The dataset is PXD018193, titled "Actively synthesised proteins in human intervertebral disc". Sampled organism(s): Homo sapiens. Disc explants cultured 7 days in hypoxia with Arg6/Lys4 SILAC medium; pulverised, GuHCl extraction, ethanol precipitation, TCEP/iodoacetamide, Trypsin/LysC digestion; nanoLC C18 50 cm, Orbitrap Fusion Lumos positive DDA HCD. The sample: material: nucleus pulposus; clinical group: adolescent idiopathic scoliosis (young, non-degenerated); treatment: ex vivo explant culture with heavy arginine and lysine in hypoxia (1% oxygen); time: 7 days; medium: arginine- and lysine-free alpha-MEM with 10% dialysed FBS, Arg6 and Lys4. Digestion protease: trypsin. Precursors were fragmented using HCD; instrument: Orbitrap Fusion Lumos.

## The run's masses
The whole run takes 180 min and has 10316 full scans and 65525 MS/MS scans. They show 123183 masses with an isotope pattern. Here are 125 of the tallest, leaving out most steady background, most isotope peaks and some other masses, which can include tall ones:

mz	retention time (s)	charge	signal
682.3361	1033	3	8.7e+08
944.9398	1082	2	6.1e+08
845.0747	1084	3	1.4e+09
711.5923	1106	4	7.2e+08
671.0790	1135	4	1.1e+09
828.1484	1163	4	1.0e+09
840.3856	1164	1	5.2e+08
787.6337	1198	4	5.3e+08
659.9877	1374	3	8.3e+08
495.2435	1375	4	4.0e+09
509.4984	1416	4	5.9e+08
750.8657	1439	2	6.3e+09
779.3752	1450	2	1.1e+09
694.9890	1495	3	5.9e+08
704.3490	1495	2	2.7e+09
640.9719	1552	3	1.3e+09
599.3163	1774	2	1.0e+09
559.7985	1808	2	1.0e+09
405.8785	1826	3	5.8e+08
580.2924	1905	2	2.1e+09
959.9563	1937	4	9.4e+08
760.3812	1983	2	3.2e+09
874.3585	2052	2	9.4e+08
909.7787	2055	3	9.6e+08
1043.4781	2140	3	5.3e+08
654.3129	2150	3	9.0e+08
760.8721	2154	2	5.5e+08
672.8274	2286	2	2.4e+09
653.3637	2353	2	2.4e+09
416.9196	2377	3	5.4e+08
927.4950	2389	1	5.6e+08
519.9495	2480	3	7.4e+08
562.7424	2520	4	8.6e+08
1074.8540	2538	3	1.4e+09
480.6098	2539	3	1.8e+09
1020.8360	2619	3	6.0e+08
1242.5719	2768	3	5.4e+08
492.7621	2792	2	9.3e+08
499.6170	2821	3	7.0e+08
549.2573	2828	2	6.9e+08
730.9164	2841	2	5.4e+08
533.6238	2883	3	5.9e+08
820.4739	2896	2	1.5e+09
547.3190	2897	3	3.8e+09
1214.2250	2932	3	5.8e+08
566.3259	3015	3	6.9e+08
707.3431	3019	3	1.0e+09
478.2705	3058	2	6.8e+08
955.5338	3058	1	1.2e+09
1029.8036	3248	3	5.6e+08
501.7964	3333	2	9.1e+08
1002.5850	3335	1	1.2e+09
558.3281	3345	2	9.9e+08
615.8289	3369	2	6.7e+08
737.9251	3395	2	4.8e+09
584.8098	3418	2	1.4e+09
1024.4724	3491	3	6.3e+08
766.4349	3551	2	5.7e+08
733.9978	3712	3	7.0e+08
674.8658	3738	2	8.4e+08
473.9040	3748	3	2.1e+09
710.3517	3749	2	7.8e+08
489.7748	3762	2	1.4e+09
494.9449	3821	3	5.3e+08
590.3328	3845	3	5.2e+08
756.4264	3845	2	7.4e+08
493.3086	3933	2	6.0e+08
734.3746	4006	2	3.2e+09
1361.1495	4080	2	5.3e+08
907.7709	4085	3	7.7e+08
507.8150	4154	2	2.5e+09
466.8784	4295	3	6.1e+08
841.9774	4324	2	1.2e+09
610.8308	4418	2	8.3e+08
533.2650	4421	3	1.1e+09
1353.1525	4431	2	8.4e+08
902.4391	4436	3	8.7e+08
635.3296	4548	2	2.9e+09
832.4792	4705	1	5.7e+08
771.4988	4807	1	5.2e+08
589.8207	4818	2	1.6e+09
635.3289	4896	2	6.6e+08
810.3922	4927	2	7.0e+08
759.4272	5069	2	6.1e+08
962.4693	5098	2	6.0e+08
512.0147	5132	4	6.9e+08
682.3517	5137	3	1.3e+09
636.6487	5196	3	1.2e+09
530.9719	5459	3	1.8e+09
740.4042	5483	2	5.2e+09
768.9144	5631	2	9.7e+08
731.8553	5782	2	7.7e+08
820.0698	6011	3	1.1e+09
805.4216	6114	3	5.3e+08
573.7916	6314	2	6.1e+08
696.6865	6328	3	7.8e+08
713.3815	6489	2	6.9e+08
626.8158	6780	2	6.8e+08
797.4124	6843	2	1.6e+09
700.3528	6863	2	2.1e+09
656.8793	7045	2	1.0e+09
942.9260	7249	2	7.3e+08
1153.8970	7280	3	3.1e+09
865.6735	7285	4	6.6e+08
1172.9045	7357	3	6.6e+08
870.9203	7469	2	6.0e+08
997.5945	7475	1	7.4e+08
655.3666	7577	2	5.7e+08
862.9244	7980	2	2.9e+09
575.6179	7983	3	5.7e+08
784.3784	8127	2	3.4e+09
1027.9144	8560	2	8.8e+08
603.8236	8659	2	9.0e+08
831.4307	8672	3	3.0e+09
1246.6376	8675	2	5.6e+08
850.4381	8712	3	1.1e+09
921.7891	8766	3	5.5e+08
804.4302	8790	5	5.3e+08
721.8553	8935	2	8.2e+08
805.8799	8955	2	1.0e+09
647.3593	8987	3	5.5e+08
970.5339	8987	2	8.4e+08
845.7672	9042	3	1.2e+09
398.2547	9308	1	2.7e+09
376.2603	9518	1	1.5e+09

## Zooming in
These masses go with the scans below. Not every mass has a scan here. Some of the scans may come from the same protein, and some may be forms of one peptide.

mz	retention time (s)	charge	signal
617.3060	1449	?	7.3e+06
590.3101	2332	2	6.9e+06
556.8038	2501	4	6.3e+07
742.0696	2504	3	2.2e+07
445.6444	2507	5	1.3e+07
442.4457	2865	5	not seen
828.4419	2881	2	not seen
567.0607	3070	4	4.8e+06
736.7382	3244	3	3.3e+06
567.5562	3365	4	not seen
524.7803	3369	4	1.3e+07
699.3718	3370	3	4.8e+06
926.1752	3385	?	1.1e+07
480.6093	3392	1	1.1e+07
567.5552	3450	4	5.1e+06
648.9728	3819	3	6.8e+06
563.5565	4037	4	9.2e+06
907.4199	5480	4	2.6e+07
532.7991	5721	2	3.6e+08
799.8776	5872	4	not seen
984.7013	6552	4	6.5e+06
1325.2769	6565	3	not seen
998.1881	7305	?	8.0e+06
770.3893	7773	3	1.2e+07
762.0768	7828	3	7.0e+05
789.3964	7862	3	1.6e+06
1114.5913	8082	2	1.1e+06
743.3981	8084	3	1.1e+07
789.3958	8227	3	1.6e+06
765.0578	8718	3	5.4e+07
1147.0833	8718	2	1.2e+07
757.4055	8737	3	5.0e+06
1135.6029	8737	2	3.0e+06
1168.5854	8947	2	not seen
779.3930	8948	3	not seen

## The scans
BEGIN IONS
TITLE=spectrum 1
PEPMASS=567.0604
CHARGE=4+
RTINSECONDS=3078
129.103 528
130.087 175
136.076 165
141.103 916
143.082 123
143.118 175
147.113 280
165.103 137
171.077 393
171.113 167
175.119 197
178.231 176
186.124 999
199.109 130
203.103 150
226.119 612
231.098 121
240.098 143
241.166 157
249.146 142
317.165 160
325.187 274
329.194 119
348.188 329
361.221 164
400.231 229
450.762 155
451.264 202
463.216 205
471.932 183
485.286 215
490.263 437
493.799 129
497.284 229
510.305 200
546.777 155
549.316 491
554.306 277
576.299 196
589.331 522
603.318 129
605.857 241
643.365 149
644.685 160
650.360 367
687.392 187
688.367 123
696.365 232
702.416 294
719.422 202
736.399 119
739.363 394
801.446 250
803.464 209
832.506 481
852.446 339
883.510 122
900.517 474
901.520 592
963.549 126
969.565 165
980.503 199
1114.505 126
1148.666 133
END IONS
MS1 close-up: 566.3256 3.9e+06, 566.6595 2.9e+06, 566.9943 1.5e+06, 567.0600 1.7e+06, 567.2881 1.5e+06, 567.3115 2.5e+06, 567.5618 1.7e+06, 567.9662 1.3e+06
Candidates: {"(+57.02)-KMPPRVPTAIHQLYLDSNK": "70%", "K(+57.02)MPPRVPTAIHQLYLDSNK": "15%"}
Explained peaks (best match): 186.12 b1, 129.10 y1-H2O, 739.36 y6, 650.36 y17^3, 852.45 y7, 348.19 y3, 147.11 y1, 325.19 b5-H2O^2, 463.22 y4, 980.50 y8, 576.30 y5, 471.93 b12^3, 130.09 y1-NH3, 136.08 immonium Y, 317.17 b2, 643.37 b11^2, 1148.67 b10

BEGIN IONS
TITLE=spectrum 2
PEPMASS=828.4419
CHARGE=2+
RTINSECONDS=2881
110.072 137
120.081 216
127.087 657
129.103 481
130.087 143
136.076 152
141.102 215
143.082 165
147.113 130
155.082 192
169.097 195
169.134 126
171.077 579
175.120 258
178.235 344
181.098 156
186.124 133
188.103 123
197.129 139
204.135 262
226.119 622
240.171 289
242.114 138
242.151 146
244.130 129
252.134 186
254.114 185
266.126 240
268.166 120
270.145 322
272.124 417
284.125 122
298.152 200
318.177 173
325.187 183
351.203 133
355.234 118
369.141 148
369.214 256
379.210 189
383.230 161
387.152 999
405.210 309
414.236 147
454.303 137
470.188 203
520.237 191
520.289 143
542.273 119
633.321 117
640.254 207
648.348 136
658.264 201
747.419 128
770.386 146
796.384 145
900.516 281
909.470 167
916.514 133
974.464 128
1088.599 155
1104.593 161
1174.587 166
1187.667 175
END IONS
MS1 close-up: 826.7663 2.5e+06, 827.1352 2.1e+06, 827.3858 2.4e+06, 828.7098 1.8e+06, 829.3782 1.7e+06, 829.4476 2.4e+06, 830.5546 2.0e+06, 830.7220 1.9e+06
Candidates: unassigned

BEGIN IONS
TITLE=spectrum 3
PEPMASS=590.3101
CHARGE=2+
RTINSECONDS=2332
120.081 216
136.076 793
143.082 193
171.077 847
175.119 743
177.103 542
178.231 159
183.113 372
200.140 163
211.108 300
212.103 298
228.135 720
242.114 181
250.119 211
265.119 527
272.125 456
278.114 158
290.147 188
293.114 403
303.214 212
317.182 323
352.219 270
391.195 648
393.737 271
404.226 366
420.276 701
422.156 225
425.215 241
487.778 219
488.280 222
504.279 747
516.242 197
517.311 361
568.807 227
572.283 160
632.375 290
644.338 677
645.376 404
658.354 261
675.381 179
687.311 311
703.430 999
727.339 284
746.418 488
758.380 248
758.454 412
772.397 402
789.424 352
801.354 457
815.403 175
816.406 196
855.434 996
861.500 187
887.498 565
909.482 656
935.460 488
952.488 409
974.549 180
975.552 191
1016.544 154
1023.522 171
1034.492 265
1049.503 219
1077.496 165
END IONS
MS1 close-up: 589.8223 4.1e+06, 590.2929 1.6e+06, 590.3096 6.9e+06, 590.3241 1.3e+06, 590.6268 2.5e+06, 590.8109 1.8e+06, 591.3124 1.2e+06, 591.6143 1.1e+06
Candidates: {"LNYNK(+43.01)LTDR": "90%"}
Explained peaks: 136.08 immonium Y, 504.28 y4, 175.12 y1, 228.14 b2, 391.20 b3, 935.46 y7-NH3, 952.49 y7, 772.40 b6-NH3, 789.42 b6, 211.11 b2-NH3, 658.35 y5-NH3, 1049.50 y8-NH3, 290.15 y2, 675.38 y5, 200.14 a2

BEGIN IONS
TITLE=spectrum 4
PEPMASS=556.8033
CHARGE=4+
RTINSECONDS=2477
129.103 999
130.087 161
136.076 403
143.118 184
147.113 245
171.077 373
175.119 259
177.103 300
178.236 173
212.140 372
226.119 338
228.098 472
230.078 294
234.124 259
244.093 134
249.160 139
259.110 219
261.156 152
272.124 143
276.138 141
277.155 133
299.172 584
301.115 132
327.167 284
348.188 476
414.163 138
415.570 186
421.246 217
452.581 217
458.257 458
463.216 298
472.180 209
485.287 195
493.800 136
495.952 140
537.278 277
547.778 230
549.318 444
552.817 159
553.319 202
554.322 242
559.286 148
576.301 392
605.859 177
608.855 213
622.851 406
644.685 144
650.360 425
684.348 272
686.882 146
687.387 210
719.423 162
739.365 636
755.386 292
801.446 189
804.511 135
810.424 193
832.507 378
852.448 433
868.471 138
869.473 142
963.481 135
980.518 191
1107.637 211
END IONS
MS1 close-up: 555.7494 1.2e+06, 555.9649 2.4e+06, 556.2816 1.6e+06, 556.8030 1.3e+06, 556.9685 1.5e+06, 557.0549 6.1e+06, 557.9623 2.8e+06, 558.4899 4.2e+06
Candidates: {"KM(+15.99)PPRVPTAIHQLYLDSNK": "99%"}
Explained peaks: 129.10 y1-H2O, 739.37 y6, 348.19 y3, 458.26 b12^3, 852.45 y7, 650.36 y17^3, 622.85 b11^2, 136.08 immonium Y, 576.30 y5, 212.14 b2-CH4SO, 463.22 y4, 147.11 y1, 554.32 b10^2, 259.11 b2-NH3, 1107.64 b10, 687.39 b12^2 13C, 415.57 b11^3, 130.09 y1-NH3, 261.16 y2, 559.29 y9^2, 686.88 b12^2, 869.47 y15-NH3^2, 276.14 b2, 495.95 b13^3, 963.48 y8-NH3

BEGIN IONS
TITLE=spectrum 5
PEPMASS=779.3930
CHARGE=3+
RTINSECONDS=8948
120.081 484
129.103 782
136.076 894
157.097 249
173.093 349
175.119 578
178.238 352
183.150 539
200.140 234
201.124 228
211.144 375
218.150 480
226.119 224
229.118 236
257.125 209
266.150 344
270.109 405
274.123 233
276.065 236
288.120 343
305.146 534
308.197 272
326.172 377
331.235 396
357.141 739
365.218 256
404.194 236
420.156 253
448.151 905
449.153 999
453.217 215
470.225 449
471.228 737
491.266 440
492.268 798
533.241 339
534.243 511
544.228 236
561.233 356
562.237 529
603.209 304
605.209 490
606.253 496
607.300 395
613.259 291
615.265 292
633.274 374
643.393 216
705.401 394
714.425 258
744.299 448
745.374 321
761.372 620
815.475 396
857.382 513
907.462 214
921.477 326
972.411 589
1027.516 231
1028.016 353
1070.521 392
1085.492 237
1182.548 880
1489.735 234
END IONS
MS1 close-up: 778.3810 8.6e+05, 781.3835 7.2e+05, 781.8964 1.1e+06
Candidates: {"(+43.01)-LDGNYLKPPIPLDLMMC(+57.02)FR": "85%"}
Explained peaks: 136.08 immonium Y, 1182.55 y9, 129.10 a1, 972.41 y7, 175.12 y1, 857.38 y6, 534.24 y8-H2O^2, 606.25 b5, 120.08 immonium F, 744.30 y5, 326.17 PLD internal, 745.37 y12^2, 613.26 y4, 308.20 PPI internal, 157.10 b1, 1085.49 y8, 1489.74 y12

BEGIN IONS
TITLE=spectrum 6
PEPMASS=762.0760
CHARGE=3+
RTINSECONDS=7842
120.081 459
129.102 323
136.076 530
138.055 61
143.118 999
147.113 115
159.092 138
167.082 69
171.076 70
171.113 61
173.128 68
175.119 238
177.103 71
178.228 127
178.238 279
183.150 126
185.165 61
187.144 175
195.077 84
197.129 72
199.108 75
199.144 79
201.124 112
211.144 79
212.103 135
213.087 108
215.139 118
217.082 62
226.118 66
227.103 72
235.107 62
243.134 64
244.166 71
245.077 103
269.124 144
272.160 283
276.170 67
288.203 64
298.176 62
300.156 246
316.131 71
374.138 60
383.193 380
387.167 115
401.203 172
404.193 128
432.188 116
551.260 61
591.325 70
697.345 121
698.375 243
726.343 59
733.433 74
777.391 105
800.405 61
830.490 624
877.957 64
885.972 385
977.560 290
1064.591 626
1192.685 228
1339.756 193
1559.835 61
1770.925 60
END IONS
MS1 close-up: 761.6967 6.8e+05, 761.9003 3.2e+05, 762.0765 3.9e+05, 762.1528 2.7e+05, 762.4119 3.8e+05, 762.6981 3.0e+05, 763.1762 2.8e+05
Candidates: {"(+57.02)-IETIPNGYFKSFPNLAFIR": "85%"}
Explained peaks: 143.12 a1, 1064.59 y9, 830.49 y7, 136.08 immonium Y, 120.08 immonium F, 885.97 y15^2, 383.19 b3-H2O, 977.56 y8, 272.16 a2, 300.16 b2, 175.12 y1, 1192.69 y10, 1339.76 y11, 187.14 TI-CO internal, 401.20 b3, 269.12 PNG internal, 212.10 PN internal, 183.15 IP-CO internal, 215.14 TI internal, 432.19 PNGY internal, 211.14 IP internal, 733.43 y6, 197.13 TI-H2O internal, 276.17 FK internal, 288.20 y2, 235.11 SF internal, 1559.84 y13, 171.11 b1, 1770.93 y15

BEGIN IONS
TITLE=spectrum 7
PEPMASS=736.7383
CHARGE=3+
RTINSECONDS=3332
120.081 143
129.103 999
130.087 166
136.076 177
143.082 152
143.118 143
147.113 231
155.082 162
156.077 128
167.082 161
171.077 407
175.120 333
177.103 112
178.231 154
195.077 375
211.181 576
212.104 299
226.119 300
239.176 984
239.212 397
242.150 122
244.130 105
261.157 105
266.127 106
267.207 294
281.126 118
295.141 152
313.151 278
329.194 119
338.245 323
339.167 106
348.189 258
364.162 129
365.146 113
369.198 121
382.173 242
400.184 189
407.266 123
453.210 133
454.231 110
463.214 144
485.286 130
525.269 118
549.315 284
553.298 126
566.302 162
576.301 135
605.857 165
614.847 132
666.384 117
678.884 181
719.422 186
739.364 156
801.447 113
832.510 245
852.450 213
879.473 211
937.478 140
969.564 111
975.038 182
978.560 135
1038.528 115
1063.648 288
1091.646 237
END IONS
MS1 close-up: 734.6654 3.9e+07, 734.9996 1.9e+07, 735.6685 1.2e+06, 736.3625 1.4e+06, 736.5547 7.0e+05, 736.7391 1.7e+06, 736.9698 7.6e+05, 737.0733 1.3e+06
Against scan 4, the neutral mass is about 15.99 Da lighter. The peaks in common include scan 4's y1, y2, y3, y4, y5, y6 and y7. Shifted by that mass, divided by the ion's charge: that scan's b10 to 1091.65, b12^2 to 678.88.
Candidates: {"KMPPRVPTAIHQLYLDSNK": "99%"}
Explained peaks: 129.10 y1-H2O, 1063.65 a10, 348.19 y3, 1091.65 b10, 147.11 y1, 852.45 y7, 975.04 y17^2, 678.88 b12^2, 136.08 immonium Y, 130.09 y1-NH3, 739.36 y6, 463.21 y4, 576.30 y5, 978.56 b9, 244.13 y2-NH3, 261.16 y2

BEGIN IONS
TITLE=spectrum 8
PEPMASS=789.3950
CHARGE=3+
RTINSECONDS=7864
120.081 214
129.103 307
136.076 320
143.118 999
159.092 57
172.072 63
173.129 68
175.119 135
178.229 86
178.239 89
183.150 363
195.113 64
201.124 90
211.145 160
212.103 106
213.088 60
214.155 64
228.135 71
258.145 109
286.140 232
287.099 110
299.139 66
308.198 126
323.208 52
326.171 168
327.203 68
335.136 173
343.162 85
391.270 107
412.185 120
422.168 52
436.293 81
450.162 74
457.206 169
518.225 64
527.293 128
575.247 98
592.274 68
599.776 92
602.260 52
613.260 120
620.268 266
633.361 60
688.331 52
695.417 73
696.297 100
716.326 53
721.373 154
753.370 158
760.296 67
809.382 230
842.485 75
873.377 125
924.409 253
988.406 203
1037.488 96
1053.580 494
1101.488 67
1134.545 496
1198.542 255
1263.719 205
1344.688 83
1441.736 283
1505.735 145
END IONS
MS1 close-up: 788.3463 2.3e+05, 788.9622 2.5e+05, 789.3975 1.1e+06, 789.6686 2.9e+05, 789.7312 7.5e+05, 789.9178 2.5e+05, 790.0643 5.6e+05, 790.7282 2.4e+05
Candidates: {"(+57.02)-LDGNYLKPPIPLDLM(+15.99)MC(+57.02)FR": "70%"}
Explained peaks: 143.12 a1, 1134.55 y9-CH4SO, 136.08 immonium Y, 1441.74 y12-CH4SO, 620.27 b5, 1198.54 y9, 924.41 y7-CH4SO, 286.14 b2, 809.38 y6-CH4SO, 120.08 immonium F, 988.41 y7, 335.14 GNY internal, 457.21 b4, 326.17 PLD internal, 753.37 y12^2, 721.37 y12-CH4SO^2, 1505.74 y12, 175.12 y1, 308.20 PPI internal, 873.38 y6, 613.26 y4, 287.10 DGN internal, 258.15 a2, 696.30 y5-CH4SO, 1037.49 y8-CH4SO, 599.78 y9^2, 343.16 b3, 1344.69 y11-CH4SO, 436.29 LKPP internal, 450.16 DGNY internal, 592.27 a5, 760.30 y5, 1101.49 y8, 633.36 PPIPLD internal, 716.33 b6-NH3, 323.21 KPP internal, 602.26 b5-H2O

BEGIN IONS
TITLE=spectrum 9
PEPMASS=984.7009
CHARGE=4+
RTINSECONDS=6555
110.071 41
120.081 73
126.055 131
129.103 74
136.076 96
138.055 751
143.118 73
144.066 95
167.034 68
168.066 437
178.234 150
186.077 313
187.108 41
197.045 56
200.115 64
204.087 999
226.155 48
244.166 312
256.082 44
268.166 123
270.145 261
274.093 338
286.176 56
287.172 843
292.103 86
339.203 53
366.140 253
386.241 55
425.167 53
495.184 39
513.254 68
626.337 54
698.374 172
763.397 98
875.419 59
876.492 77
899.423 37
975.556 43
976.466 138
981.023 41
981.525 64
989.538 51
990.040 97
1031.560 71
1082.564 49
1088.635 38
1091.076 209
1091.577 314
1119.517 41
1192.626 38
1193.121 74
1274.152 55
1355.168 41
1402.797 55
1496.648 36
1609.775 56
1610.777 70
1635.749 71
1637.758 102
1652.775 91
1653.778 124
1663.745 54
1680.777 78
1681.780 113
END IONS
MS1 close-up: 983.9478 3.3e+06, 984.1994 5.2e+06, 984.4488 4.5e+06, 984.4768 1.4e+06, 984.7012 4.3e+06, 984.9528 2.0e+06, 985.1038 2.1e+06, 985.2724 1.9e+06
Candidates: {"NSFNISNLLVLHLSHNR carrying about 1956 Da of N-glycan of unsettled composition, taking the precursor as the M+2 isotope peak": "90%"}
Explained peaks: 204.09 HexNAc oxonium, 138.06 HexNAc fragment oxonium, 168.07 HexNAc-2H2O oxonium, 1091.58 Y1^2 13C, 186.08 HexNAc-H2O oxonium, 366.14 HexHexNAc oxonium, 1091.08 Y1^2, 763.40 y6, 990.04 Y0^2 13C, 144.07 HexNAc fragment oxonium, 876.49 y7, 1193.12 Y2^2 13C, 120.08 immonium F, 513.25 y4, 1402.80 y12, 626.34 y5, 989.54 Y0^2, 975.56 y8, 110.07 immonium H, 1192.63 Y2^2, 1088.64 y9

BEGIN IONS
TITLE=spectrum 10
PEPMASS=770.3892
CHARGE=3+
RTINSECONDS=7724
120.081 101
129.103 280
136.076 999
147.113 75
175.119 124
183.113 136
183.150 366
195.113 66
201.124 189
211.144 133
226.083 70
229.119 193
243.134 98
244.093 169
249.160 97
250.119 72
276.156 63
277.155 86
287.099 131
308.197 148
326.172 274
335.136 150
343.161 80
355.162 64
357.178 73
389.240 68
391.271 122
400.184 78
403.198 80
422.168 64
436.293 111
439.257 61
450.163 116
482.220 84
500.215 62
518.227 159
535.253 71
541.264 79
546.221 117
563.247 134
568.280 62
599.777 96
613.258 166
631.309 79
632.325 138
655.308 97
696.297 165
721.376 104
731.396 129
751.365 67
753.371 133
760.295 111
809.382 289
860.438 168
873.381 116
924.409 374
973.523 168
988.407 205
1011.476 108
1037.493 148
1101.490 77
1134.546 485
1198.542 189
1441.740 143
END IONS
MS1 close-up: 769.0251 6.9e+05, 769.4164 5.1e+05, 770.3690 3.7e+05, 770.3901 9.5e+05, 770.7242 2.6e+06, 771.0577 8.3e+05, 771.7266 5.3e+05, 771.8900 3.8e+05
Candidates: {"LDGNYLKPPIPLDLM(+15.99)MC(+57.02)FR": "95%"}
Explained peaks: 136.08 immonium Y, 1134.55 y9-CH4SO, 924.41 y7-CH4SO, 809.38 y6-CH4SO, 326.17 PLD internal, 988.41 y7, 229.12 b2, 1198.54 y9, 201.12 a2, 613.26 y4, 696.30 y5-CH4SO, 335.14 GNY internal, 308.20 PPI internal, 1037.49 y8-CH4SO, 1441.74 y12-CH4SO, 563.25 b5, 753.37 y12^2, 287.10 DGN internal, 175.12 y1, 546.22 b5-NH3, 450.16 DGNY internal, 873.38 y6, 760.30 y5, 436.29 LKPP internal, 721.38 y12-CH4SO^2, 120.08 immonium F, 599.78 y9^2, 482.22 y3, 400.18 b4, 1101.49 y8, 535.25 a5, 439.26 IPLD internal

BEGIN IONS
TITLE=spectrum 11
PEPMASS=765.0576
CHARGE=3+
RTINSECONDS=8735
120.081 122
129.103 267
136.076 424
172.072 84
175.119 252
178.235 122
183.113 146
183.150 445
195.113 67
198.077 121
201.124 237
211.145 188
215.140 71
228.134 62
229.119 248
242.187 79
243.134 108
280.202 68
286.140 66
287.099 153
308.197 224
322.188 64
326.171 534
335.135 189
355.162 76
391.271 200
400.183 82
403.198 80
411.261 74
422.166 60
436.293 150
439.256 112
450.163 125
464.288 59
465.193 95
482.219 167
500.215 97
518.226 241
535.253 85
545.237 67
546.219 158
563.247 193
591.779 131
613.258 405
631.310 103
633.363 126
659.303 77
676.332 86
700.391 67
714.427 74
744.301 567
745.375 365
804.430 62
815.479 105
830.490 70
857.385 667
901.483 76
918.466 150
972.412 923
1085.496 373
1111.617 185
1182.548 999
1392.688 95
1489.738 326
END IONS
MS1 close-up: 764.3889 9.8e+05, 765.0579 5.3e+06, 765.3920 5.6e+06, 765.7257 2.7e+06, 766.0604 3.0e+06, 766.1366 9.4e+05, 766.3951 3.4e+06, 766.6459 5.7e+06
Compared with scan 10, this peptide measures about 15.99 Da lighter. The peaks in common include that scan's b2, b4, b5, y1, y3 and y4. Moved by the same mass: that scan's y5 to 744.30, y6 to 857.39, y7 to 972.41, y8 to 1085.50, y9 to 1182.55.
Candidates: {"LDGNYLKPPIPLDLMMC(+57.02)FR": "99%"}
Explained peaks: 1182.55 y9, 972.41 y7, 857.39 y6, 744.30 y5, 326.17 PLD internal, 183.15 PI-CO internal, 136.08 immonium Y, 613.26 y4, 1085.50 y8, 745.38 y12^2, 1489.74 y12, 175.12 y1, 229.12 b2, 201.12 a2, 308.20 PPI internal, 563.25 b5, 335.14 GNY internal, 211.15 PI internal, 1111.62 b10, 482.22 y3, 546.22 b5-NH3, 287.10 DGN internal, 436.29 LKPP internal, 591.78 y9^2, 633.36 PPIPLD internal, 450.16 DGNY internal, 120.08 immonium F, 439.26 IPLD internal, 1392.69 y11, 465.19 y3-NH3, 676.33 b6, 535.25 a5, 172.07 GN internal, 400.18 b4, 242.19 LK internal, 659.30 b6-NH3, 901.48 b8, 545.24 b5-H2O, 195.11 PP internal, 286.14 b3, 322.19 y2, 804.43 b7

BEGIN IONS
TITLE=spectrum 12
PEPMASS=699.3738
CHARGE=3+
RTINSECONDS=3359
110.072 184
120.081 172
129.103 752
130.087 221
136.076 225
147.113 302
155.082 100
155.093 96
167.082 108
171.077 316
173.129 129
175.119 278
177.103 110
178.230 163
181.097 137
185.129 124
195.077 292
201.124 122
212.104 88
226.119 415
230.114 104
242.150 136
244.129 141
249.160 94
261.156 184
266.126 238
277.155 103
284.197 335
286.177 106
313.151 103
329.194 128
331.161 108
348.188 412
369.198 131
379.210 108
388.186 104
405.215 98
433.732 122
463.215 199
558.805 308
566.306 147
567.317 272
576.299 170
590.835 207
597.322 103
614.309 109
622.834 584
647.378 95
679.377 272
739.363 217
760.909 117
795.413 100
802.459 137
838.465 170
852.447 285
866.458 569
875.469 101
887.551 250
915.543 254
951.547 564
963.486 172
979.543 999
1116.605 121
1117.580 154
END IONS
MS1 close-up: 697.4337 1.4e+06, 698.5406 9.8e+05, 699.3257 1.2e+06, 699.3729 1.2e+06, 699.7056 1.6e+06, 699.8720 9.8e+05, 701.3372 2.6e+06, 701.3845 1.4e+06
Compared with scan 4, this peptide measures about 128.08 Da lighter. Shared peaks include scan 4's y1, y2, y3, y4, y5, y6 and y7. Moved by the same mass, divided by the ion's charge: that scan's b10 to 979.54 (b9 here), b11^2 to 558.81 (b10^2 here), b12^2 to 622.83 (b11^2 here).
Candidates: {"M(+15.99)PPRVPTAIHQLYLDSNK": "99%"}
Explained peaks: 979.54 b9, 129.10 y1-H2O, 622.83 b11^2, 866.46 b8, 951.55 a9, 348.19 y3, 558.81 b10^2, 147.11 y1, 852.45 y7, 679.38 b12^2, 915.54 b9-CH4SO, 266.13 HQ internal, 136.08 immonium Y, 130.09 y1-NH3, 739.36 y6, 463.22 y4, 110.07 immonium H, 261.16 y2, 963.49 y8-NH3, 576.30 y5, 838.47 a8, 244.13 y2-NH3, 181.10 b2-CH4SO, 802.46 b8-CH4SO, 242.15 QL internal, 185.13 AI internal, 433.73 b8^2, 1116.61 b10, 760.91 b13^2, 379.21 IHQ internal, 331.16 y3-NH3, 286.18 TAI internal, 277.16 LY internal, 597.32 b5, 795.41 b7, 405.22 QLY internal, 249.16 LY-CO internal

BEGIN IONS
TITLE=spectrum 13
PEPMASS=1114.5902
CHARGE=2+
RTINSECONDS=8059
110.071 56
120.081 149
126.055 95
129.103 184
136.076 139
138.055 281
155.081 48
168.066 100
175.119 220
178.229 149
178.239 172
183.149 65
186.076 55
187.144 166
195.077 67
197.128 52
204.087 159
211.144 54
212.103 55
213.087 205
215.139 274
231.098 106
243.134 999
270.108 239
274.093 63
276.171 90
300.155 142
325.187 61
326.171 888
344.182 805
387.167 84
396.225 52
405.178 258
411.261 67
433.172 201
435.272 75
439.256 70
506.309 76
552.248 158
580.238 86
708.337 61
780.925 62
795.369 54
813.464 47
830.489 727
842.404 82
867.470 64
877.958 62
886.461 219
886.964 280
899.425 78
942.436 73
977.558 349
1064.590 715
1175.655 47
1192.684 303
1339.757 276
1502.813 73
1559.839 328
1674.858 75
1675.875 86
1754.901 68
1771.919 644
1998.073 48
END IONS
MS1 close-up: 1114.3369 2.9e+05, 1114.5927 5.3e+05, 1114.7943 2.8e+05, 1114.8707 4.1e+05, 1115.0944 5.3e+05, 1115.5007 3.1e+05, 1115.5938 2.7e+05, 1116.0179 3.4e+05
Compared with scan 6, the neutral mass is about 56.04 Da lighter. Recurring here: that scan's y1, y7, y8, y9, y10, y11 and y13.
Candidates: {"IETIPN(+0.98)GYFKSFPNLAFIR": "90%"}
Explained peaks: 243.13 b2, 326.17 b3-H2O, 344.18 b3, 830.49 y7, 1064.59 y9, 1771.92 y15, 977.56 y8, 1559.84 y13, 1192.68 y10, 886.96 y15^2 13C, 1339.76 y11, 215.14 a2, 270.11 PN(+0.98)G internal, 175.12 y1, 886.46 y15^2, 213.09 PN(+0.98) internal, 433.17 PN(+0.98)GY internal, 120.08 immonium F, 136.08 immonium Y, 231.10 ET internal, 276.17 FK internal, 580.24 PN(+0.98)GYF internal, 1675.88 y14 13C, 506.31 y4, 435.27 y3, 1674.86 y14, 1502.81 y12, 439.26 b4-H2O, 1754.90 y15-NH3, 183.15 IP-CO internal, 708.34 PN(+0.98)GYFK internal, 325.19 PNL internal, 212.10 PN internal, 211.14 IP internal, 396.23 PNLA internal, 813.46 y7-NH3, 1175.66 y10-NH3

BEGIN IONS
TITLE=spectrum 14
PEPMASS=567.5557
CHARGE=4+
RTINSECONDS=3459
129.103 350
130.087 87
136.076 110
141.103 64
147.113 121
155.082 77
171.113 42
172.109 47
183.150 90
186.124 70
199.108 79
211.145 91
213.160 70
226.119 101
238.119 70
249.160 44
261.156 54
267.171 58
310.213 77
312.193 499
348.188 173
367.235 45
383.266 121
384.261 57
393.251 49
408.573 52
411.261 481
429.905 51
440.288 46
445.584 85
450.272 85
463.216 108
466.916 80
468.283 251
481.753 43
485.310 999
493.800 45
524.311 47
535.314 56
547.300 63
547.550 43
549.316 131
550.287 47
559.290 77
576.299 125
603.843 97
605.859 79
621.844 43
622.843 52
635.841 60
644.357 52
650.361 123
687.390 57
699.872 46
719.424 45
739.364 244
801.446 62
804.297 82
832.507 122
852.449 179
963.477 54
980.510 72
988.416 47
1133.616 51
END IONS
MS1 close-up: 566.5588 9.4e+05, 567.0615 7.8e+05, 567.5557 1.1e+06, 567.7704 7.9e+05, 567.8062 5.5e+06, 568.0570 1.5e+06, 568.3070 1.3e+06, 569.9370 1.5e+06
Candidates: {"(+43.01)-KM(+15.99)PPRVPTAIHQLYLDSNK": "30%", "(+43.01)-KMP(+15.99)PRVPTAIHQLYLDSNK": "20%", "(+43.01)-KMPP(+15.99)RVPTAIHQLYLDSNK": "20%", "(+43.01)-KMPPRVP(+15.99)TAIHQLYLDSNK": "20%"}
Explained peaks (best match): 129.10 y1-H2O, 739.36 y6, 852.45 y7, 348.19 y3, 576.30 y5, 650.36 y17^3, 147.11 y1, 136.08 immonium Y, 463.22 y4, 130.09 y1-NH3, 559.29 y9^2, 980.51 y8, 635.84 b11-NH3^2, 261.16 y2, 963.48 y8-NH3, 644.36 b11^2, 1133.62 b10-NH3, 429.91 b11^3, 550.29 y9-H2O^2, 172.11 b1, 699.87 b12-NH3^2, 481.75 y8-H2O^2

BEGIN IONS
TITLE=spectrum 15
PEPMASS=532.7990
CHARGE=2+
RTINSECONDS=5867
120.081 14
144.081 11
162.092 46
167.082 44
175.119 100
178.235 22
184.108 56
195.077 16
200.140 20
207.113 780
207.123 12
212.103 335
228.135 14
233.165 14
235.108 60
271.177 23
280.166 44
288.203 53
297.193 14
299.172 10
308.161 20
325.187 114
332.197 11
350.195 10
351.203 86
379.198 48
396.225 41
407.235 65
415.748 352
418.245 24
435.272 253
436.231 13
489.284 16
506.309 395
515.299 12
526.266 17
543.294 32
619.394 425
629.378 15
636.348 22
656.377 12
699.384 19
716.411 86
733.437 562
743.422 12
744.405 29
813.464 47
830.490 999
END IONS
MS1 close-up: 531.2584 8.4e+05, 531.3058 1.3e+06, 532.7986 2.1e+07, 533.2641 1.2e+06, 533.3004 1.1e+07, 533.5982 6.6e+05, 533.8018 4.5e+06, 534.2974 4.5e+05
Compared with scan 6, the neutral mass is about 1219.62 Da lighter. Shared peaks include scan 6's y1, y2, y6 and y7.
Candidates: {"SFPNLAFIR": "99%"}
Explained peaks: 830.49 y7, 207.11 a2, 733.44 y6, 619.39 y5, 506.31 y4, 415.75 y7^2, 212.10 PN internal, 435.27 y3, 325.19 PNL internal, 175.12 y1, 716.41 y6-NH3, 407.24 y7-NH3^2, 235.11 b2, 184.11 PN-CO internal, 288.20 y2, 813.46 y7-NH3, 396.23 PNLA internal, 543.29 PNLAF internal, 418.25 y3-NH3, 271.18 y2-NH3, 200.14 NL-CO internal, 489.28 y8^2, 120.08 immonium F, 228.14 NL internal, 656.38 PNLAFI internal, 332.20 LAF internal, 299.17 NLA internal

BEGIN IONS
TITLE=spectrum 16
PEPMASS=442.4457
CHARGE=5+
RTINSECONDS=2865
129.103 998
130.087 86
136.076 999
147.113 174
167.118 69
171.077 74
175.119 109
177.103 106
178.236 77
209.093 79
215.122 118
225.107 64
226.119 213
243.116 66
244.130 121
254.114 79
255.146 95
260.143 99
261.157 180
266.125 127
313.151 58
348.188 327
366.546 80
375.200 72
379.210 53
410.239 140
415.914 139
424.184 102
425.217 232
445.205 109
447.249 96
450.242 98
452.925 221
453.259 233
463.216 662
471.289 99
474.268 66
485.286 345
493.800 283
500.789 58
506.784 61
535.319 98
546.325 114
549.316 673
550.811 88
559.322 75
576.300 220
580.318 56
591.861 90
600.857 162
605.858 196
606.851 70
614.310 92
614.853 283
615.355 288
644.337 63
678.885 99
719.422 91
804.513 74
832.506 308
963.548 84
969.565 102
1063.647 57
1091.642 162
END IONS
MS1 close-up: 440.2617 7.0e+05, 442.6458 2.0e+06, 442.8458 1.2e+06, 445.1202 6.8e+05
The same neutral mass as scan 7, in a different charge state, but 8 min earlier. Shared peaks include scan 7's b10, b12^2, y1, y2, y3, y4 and y5.
Candidates: {"KMPPRVPTAIHQLYLDSNK": "99%"}
Explained peaks: 136.08 immonium Y, 129.10 y1-H2O, 463.22 y4, 348.19 y3, 615.36 b11^2 13C, 614.85 b11^2, 453.26 b12^3 13C, 452.93 b12^3, 576.30 y5, 261.16 y2, 147.11 y1, 1091.64 b10, 410.24 b11^3, 244.13 y2-NH3, 546.33 b10^2, 445.21 y4-H2O, 260.14 b2, 678.89 b12^2, 130.09 y1-NH3, 243.12 b2-NH3, 1063.65 a10, 379.21 IHQ internal

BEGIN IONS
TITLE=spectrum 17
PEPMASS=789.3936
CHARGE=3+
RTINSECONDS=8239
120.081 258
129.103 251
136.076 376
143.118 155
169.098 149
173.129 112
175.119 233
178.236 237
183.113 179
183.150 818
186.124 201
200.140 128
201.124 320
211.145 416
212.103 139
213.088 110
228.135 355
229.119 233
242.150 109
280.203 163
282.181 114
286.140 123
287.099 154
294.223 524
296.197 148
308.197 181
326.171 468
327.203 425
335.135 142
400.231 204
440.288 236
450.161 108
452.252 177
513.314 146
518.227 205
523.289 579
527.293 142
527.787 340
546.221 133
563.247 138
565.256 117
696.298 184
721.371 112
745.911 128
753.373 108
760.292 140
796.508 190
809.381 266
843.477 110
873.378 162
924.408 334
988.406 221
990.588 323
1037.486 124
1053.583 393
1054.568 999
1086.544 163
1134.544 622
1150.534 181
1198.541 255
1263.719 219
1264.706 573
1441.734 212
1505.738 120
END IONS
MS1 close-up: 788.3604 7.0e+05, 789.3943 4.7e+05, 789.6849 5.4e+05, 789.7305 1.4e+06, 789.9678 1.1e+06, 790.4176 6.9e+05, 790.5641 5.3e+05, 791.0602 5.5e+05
Candidates: {"LDGNYLK(+57.02)PPIPLDLMM(+15.99)C(+57.02)FR": "40%", "LDGNYLK(+57.02)PPIPLDLM(+15.99)MC(+57.02)FR": "30%"}
Explained peaks (best match): 1134.54 y9-CH4SO, 136.08 immonium Y, 924.41 y7-CH4SO, 201.12 a2, 809.38 y6-CH4SO, 120.08 immonium F, 1198.54 y9, 175.12 y1, 229.12 b2, 988.41 y7, 1441.73 y12-CH4SO, 696.30 y5-CH4SO, 873.38 y6, 760.29 y5, 563.25 b5, 546.22 b5-NH3, 1037.49 y8-CH4SO, 286.14 b3, 1505.74 y12, 565.26 y4-CH4SO, 721.37 y12-CH4SO^2, 753.37 y12^2

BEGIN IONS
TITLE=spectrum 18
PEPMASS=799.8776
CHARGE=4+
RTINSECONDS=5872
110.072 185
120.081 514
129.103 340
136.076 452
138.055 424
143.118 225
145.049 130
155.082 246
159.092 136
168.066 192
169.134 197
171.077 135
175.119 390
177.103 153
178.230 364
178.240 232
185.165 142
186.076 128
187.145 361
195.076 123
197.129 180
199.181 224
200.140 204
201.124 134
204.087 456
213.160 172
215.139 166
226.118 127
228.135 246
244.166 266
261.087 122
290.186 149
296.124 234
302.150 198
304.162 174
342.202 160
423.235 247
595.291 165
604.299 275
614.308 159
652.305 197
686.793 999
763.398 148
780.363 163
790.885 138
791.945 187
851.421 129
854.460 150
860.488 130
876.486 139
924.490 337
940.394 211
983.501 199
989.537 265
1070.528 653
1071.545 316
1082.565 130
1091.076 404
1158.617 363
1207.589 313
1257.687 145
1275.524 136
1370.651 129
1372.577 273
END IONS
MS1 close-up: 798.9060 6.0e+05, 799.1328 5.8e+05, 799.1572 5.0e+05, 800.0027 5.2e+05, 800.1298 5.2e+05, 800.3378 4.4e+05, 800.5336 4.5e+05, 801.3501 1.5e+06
Candidates: no reliable match

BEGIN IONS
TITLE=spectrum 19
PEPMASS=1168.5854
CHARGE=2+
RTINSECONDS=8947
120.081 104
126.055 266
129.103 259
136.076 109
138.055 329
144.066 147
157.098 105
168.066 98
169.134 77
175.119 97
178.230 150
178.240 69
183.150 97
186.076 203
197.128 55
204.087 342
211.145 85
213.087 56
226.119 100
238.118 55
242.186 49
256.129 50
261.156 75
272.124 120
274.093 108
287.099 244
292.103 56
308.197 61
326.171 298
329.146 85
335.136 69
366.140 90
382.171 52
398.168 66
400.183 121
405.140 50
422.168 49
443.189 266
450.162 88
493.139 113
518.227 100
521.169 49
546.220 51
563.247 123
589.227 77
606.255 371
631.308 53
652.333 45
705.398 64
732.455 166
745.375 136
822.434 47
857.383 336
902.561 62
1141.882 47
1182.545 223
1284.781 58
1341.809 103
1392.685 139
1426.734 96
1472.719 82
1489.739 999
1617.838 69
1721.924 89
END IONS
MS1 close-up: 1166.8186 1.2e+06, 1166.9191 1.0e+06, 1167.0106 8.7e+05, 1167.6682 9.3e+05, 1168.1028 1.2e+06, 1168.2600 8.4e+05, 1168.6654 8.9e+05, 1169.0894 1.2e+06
Same neutral mass as scan 5, in a different charge state and at about the same time. Shared peaks include scan 5's b1, b5, y1, y6, y9, y12 and y12^2.
Candidates: {"(+43.01)-LDGNYLKPPIPLDLMMC(+57.02)FR": "90%"}
Explained peaks: 1489.74 y12, 606.26 b5, 857.38 y6, 326.17 PLD internal, 443.19 b4, 129.10 a1, 287.10 DGN internal, 1182.55 y9, 1392.69 y11, 745.38 y12^2, 272.12 b2, 136.08 immonium Y, 157.10 b1, 120.08 immonium F, 175.12 y1, 183.15 PI-CO internal, 450.16 DGNY internal, 211.15 PI internal, 329.15 b3, 1472.72 y12-NH3, 589.23 b5-NH3, 335.14 GNY internal, 1617.84 y13, 308.20 PPI internal, 242.19 LK internal

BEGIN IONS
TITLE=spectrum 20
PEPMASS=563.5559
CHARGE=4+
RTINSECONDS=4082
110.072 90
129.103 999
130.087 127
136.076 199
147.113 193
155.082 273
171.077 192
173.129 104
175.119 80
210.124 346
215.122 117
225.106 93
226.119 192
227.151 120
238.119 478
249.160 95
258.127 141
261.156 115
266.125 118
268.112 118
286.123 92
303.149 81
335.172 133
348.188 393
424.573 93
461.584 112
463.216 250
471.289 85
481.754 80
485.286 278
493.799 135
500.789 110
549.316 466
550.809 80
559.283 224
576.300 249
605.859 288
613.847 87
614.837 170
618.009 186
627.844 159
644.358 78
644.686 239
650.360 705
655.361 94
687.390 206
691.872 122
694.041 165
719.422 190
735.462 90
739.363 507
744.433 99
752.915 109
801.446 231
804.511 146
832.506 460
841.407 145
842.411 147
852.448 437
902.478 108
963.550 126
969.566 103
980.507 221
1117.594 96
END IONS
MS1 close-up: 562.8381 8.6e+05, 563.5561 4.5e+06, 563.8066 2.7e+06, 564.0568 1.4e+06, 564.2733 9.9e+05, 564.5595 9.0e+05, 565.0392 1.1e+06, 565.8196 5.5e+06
Compared with scan 7, this peptide measures about 43.00 Da heavier. The peaks in common include scan 7's y1, y2, y3, y4, y5, y6 and y7.
Candidates: {"(+43.01)-KMPPRVPTAIHQLYLDSNK": "75%", "K(+43.01)MPPRVPTAIHQLYLDSNK": "15%"}
Explained peaks (best match): 129.10 y1-H2O, 650.36 y17^3, 739.36 y6, 852.45 y7, 348.19 y3, 463.22 y4, 576.30 y5, 559.28 y9^2, 980.51 y8, 136.08 immonium Y, 147.11 y1, 618.01 y16^3, 694.04 y18^3, 627.84 b11-NH3^2, 130.09 y1-NH3, 691.87 b12-NH3^2, 261.16 y2, 424.57 b11^3, 286.12 b2-NH3, 110.07 immonium H, 303.15 b2, 481.75 y8-H2O^2

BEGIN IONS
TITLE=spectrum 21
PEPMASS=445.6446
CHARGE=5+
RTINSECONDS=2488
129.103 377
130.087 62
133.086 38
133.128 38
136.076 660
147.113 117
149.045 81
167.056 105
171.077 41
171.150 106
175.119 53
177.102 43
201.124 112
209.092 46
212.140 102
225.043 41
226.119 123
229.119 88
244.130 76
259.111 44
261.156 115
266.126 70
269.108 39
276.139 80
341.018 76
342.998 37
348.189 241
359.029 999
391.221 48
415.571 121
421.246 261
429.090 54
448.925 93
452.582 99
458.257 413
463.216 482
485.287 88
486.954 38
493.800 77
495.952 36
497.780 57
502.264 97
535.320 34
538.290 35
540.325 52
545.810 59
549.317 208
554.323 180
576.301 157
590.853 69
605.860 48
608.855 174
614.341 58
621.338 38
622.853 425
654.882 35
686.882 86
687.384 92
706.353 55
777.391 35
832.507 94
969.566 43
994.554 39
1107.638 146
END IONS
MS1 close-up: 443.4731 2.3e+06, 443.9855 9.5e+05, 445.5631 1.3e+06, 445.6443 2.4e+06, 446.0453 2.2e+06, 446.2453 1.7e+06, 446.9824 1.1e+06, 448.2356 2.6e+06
The same neutral mass as scan 4, at another charge and at about the same time. Recurring here: scan 4's b12^2, b12^3, b13^3, y1, y2, y3, y4 and y5.
Candidates: {"KM(+15.99)PPRVPTAIHQLYLDSNK": "99%"}
Explained peaks: 136.08 immonium Y, 463.22 y4, 622.85 b11^2, 458.26 b12^3, 129.10 y1-H2O, 348.19 y3, 554.32 b10^2, 576.30 y5, 1107.64 b10, 415.57 b11^3, 147.11 y1, 261.16 y2, 201.12 LD-CO internal, 212.14 b2-CH4SO, 687.38 b12^2 13C, 229.12 LD internal, 686.88 b12^2, 276.14 b2, 244.13 y2-NH3, 266.13 HQ internal, 130.09 y1-NH3, 545.81 b10-NH3^2, 614.34 b11-NH3^2, 497.78 b9^2, 259.11 b2-NH3, 994.55 b9, 495.95 b13^3

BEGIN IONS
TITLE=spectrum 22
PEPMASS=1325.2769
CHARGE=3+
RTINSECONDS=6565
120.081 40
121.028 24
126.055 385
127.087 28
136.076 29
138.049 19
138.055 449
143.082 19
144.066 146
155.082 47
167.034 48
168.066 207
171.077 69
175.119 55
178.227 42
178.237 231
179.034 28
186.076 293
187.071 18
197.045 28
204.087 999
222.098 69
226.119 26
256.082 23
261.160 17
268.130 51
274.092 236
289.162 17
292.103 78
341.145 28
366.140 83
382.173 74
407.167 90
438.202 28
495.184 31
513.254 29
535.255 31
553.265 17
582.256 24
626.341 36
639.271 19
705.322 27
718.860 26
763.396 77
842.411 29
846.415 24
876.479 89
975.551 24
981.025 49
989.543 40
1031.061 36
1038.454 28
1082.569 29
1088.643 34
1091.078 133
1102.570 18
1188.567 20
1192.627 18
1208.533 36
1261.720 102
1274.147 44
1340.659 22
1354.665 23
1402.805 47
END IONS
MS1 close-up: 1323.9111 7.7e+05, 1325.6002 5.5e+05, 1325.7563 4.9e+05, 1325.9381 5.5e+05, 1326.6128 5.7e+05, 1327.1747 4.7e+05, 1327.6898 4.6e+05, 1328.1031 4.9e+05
Candidates: {"NSFN(+1995.73)ISNLLVLHLSHNR": "90%"}
Explained peaks: 204.09 HexNAc oxonium, 138.06 HexNAc fragment oxonium, 186.08 HexNAc-H2O oxonium, 274.09 NeuAc-H2O oxonium, 168.07 HexNAc-2H2O oxonium, 144.07 HexNAc fragment oxonium, 1091.08 Y1^2, 876.48 y7, 366.14 HexHexNAc oxonium, 292.10 NeuAc oxonium, 763.40 y6, 175.12 y1, 1402.81 y12, 989.54 Y0^2, 120.08 immonium F, 626.34 y5, 1088.64 y9, 513.25 y4, 975.55 y8, 1354.67 Y4^2, 1192.63 Y2^2, 1102.57 b10, 289.16 y2

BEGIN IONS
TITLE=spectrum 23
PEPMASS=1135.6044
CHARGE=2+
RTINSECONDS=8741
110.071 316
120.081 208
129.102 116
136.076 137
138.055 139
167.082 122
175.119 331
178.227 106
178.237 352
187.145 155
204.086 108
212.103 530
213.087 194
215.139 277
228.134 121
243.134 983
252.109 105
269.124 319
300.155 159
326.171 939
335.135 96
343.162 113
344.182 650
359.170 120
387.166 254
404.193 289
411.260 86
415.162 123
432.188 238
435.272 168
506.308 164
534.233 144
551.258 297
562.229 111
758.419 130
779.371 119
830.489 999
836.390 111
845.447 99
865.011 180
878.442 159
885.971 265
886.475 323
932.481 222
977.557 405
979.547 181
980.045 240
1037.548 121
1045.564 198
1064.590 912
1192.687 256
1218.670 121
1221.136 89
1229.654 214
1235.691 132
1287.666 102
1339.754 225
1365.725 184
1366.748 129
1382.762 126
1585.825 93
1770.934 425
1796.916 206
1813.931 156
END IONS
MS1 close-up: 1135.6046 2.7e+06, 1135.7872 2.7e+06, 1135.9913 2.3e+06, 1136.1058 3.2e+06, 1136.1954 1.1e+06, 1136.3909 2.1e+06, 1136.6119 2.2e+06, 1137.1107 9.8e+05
Relative to scan 6, the neutral mass is about 14.01 Da lighter. Recurring here: scan 6's y1, y7, y8 and y9.
Candidates: {"IETIPNGYFK(+43.01)SFPNLAFIR": "90%"}
Explained peaks: 830.49 y7, 243.13 b2, 326.17 b3-H2O, 1064.59 y9, 344.18 b3, 212.10 PN internal, 977.56 y8, 175.12 y1, 269.12 PNG internal, 215.14 a2, 432.19 PNGY internal, 120.08 immonium F, 1796.92 y15-NH3, 1365.73 y11-NH3, 435.27 y3, 506.31 y4, 1813.93 y15, 136.08 immonium Y, 1235.69 y10, 1382.76 y11, 1218.67 y10-NH3, 228.13 NL internal, 359.17 FPN internal, 335.14 NGY internal, 1585.83 y13-NH3

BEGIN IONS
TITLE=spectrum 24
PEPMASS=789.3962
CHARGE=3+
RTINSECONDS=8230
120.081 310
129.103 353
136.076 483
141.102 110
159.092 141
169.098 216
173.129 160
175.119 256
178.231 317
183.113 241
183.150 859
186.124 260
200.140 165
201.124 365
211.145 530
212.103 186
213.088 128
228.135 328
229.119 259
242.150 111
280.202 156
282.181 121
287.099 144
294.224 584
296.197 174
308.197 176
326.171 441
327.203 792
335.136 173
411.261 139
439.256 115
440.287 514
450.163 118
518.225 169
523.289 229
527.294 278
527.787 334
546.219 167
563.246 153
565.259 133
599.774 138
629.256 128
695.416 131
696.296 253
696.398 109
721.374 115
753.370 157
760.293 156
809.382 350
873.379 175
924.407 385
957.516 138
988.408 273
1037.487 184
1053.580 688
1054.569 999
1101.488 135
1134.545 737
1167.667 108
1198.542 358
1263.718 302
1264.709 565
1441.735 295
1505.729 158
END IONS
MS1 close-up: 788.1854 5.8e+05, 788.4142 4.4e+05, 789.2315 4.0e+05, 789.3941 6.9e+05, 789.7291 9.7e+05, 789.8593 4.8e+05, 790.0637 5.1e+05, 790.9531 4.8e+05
Compared with scan 10, the neutral mass is about 57.02 Da heavier. The peaks in common include that scan's y1, y5, y6, y7, y8, y9, y9^2 and y12^2.
Candidates: {"LDGNYLK(+57.02)PPIPLDLMM(+15.99)C(+57.02)FR": "70%"}
Explained peaks: 1134.55 y9-CH4SO, 136.08 immonium Y, 326.17 PLD internal, 924.41 y7-CH4SO, 201.12 a2, 1198.54 y9, 809.38 y6-CH4SO, 120.08 immonium F, 1441.74 y12-CH4SO, 988.41 y7, 229.12 b2, 175.12 y1, 696.30 y5-CH4SO, 1037.49 y8-CH4SO, 308.20 PPI internal, 873.38 y6, 335.14 GNY internal, 546.22 b5-NH3, 1505.73 y12, 753.37 y12^2, 760.29 y5, 563.25 b5, 287.10 DGN internal, 599.77 y9^2, 1101.49 y8, 565.26 y4-CH4SO, 629.26 y4, 450.16 DGNY internal, 721.37 y12-CH4SO^2, 439.26 IPLD internal

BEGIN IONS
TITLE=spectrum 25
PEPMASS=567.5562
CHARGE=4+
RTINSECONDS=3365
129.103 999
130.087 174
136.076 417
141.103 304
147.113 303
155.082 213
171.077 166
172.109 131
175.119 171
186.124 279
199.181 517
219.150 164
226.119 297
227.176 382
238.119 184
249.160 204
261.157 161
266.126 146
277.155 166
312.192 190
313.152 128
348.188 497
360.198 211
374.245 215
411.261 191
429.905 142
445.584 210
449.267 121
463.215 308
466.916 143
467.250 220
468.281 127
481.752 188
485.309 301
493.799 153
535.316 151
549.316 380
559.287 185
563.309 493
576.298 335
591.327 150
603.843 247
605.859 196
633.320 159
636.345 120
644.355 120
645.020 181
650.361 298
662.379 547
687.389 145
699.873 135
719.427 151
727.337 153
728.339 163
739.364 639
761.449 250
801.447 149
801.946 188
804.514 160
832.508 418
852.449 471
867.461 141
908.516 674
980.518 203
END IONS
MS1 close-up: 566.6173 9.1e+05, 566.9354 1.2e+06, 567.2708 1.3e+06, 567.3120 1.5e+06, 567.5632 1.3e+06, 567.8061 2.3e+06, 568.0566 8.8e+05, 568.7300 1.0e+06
Candidates: {"(+43.01)-KM(+15.99)PPRVPTAIHQLYLDSNK": "30%", "(+43.01)-KMP(+15.99)PRVPTAIHQLYLDSNK": "20%", "(+43.01)-KMPP(+15.99)RVPTAIHQLYLDSNK": "20%", "(+43.01)-KMPPRVP(+15.99)TAIHQLYLDSNK": "20%"}
Explained peaks (best match): 129.10 y1-H2O, 739.36 y6, 348.19 y3, 852.45 y7, 136.08 immonium Y, 576.30 y5, 463.22 y4, 147.11 y1, 650.36 y17^3, 481.75 y8-H2O^2, 559.29 y9^2, 130.09 y1-NH3, 261.16 y2, 429.91 b11^3, 699.87 b12-NH3^2, 172.11 b1, 644.36 b11^2

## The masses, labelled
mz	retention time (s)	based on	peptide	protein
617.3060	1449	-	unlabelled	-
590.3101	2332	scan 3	LNYNK(+43.01)LTDR	PRELP
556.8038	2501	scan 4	KM(+15.99)PPRVPTAIHQLYLDSNK	PRELP
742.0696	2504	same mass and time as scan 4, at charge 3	KM(+15.99)PPRVPTAIHQLYLDSNK	PRELP
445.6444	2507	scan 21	KM(+15.99)PPRVPTAIHQLYLDSNK	PRELP
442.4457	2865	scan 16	KMPPRVPTAIHQLYLDSNK	PRELP
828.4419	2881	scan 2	unlabelled	-
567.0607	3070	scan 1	(+57.02)-KMPPRVPTAIHQLYLDSNK (site uncertain)	PRELP
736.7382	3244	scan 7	KMPPRVPTAIHQLYLDSNK	PRELP
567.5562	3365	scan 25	(+43.01)-KM(+15.99)PPRVPTAIHQLYLDSNK (site uncertain)	PRELP
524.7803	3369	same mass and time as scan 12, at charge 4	M(+15.99)PPRVPTAIHQLYLDSNK	PRELP
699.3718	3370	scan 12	M(+15.99)PPRVPTAIHQLYLDSNK	PRELP
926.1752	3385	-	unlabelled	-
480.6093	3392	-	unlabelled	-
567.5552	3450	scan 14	(+43.01)-KM(+15.99)PPRVPTAIHQLYLDSNK (site uncertain)	PRELP
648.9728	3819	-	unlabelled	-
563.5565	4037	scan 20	(+43.01)-KMPPRVPTAIHQLYLDSNK (site uncertain)	PRELP
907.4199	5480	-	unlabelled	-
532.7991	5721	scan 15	SFPNLAFIR	PRELP
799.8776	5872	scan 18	unlabelled	-
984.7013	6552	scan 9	NSFNISNLLVLHLSHNR with an N-glycan of about 1956 Da, composition not settled, taking the precursor as the M+2 isotope peak	PRELP
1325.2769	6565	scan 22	NSFN(+1995.73)ISNLLVLHLSHNR	PRELP
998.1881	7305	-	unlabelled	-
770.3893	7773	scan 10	LDGNYLKPPIPLDLM(+15.99)MC(+57.02)FR	PRELP
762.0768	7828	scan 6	(+57.02)-IETIPNGYFKSFPNLAFIR	PRELP
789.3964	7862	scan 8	(+57.02)-LDGNYLKPPIPLDLM(+15.99)MC(+57.02)FR (uncertain)	PRELP, if the peptide is right
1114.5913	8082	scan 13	IETIPN(+0.98)GYFKSFPNLAFIR	PRELP
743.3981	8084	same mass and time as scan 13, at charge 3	IETIPN(+0.98)GYFKSFPNLAFIR	PRELP
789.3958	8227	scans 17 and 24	LDGNYLK(+57.02)PPIPLDLMM(+15.99)C(+57.02)FR (uncertain)	PRELP, if the peptide is right
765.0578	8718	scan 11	LDGNYLKPPIPLDLMMC(+57.02)FR	PRELP
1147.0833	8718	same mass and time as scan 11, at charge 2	LDGNYLKPPIPLDLMMC(+57.02)FR	PRELP
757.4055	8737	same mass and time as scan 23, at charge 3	IETIPNGYFK(+43.01)SFPNLAFIR	PRELP
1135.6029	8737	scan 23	IETIPNGYFK(+43.01)SFPNLAFIR	PRELP
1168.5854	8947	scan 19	(+43.01)-LDGNYLKPPIPLDLMMC(+57.02)FR	PRELP
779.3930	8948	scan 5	(+43.01)-LDGNYLKPPIPLDLMMC(+57.02)FR	PRELP

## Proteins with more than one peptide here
- Scans 1, 3, 4, 5, 6, 7, 9, 10, 11, 12, 13, 14, 15, 16, 19, 20, 21, 22, 23 and 25: 7 peptides of Prolargin (PRELP, P51888). These scans cover residues 235-281, 286-302 and 357-375 of its 382 residues. Scans 8, 17 and 24 may belong here too.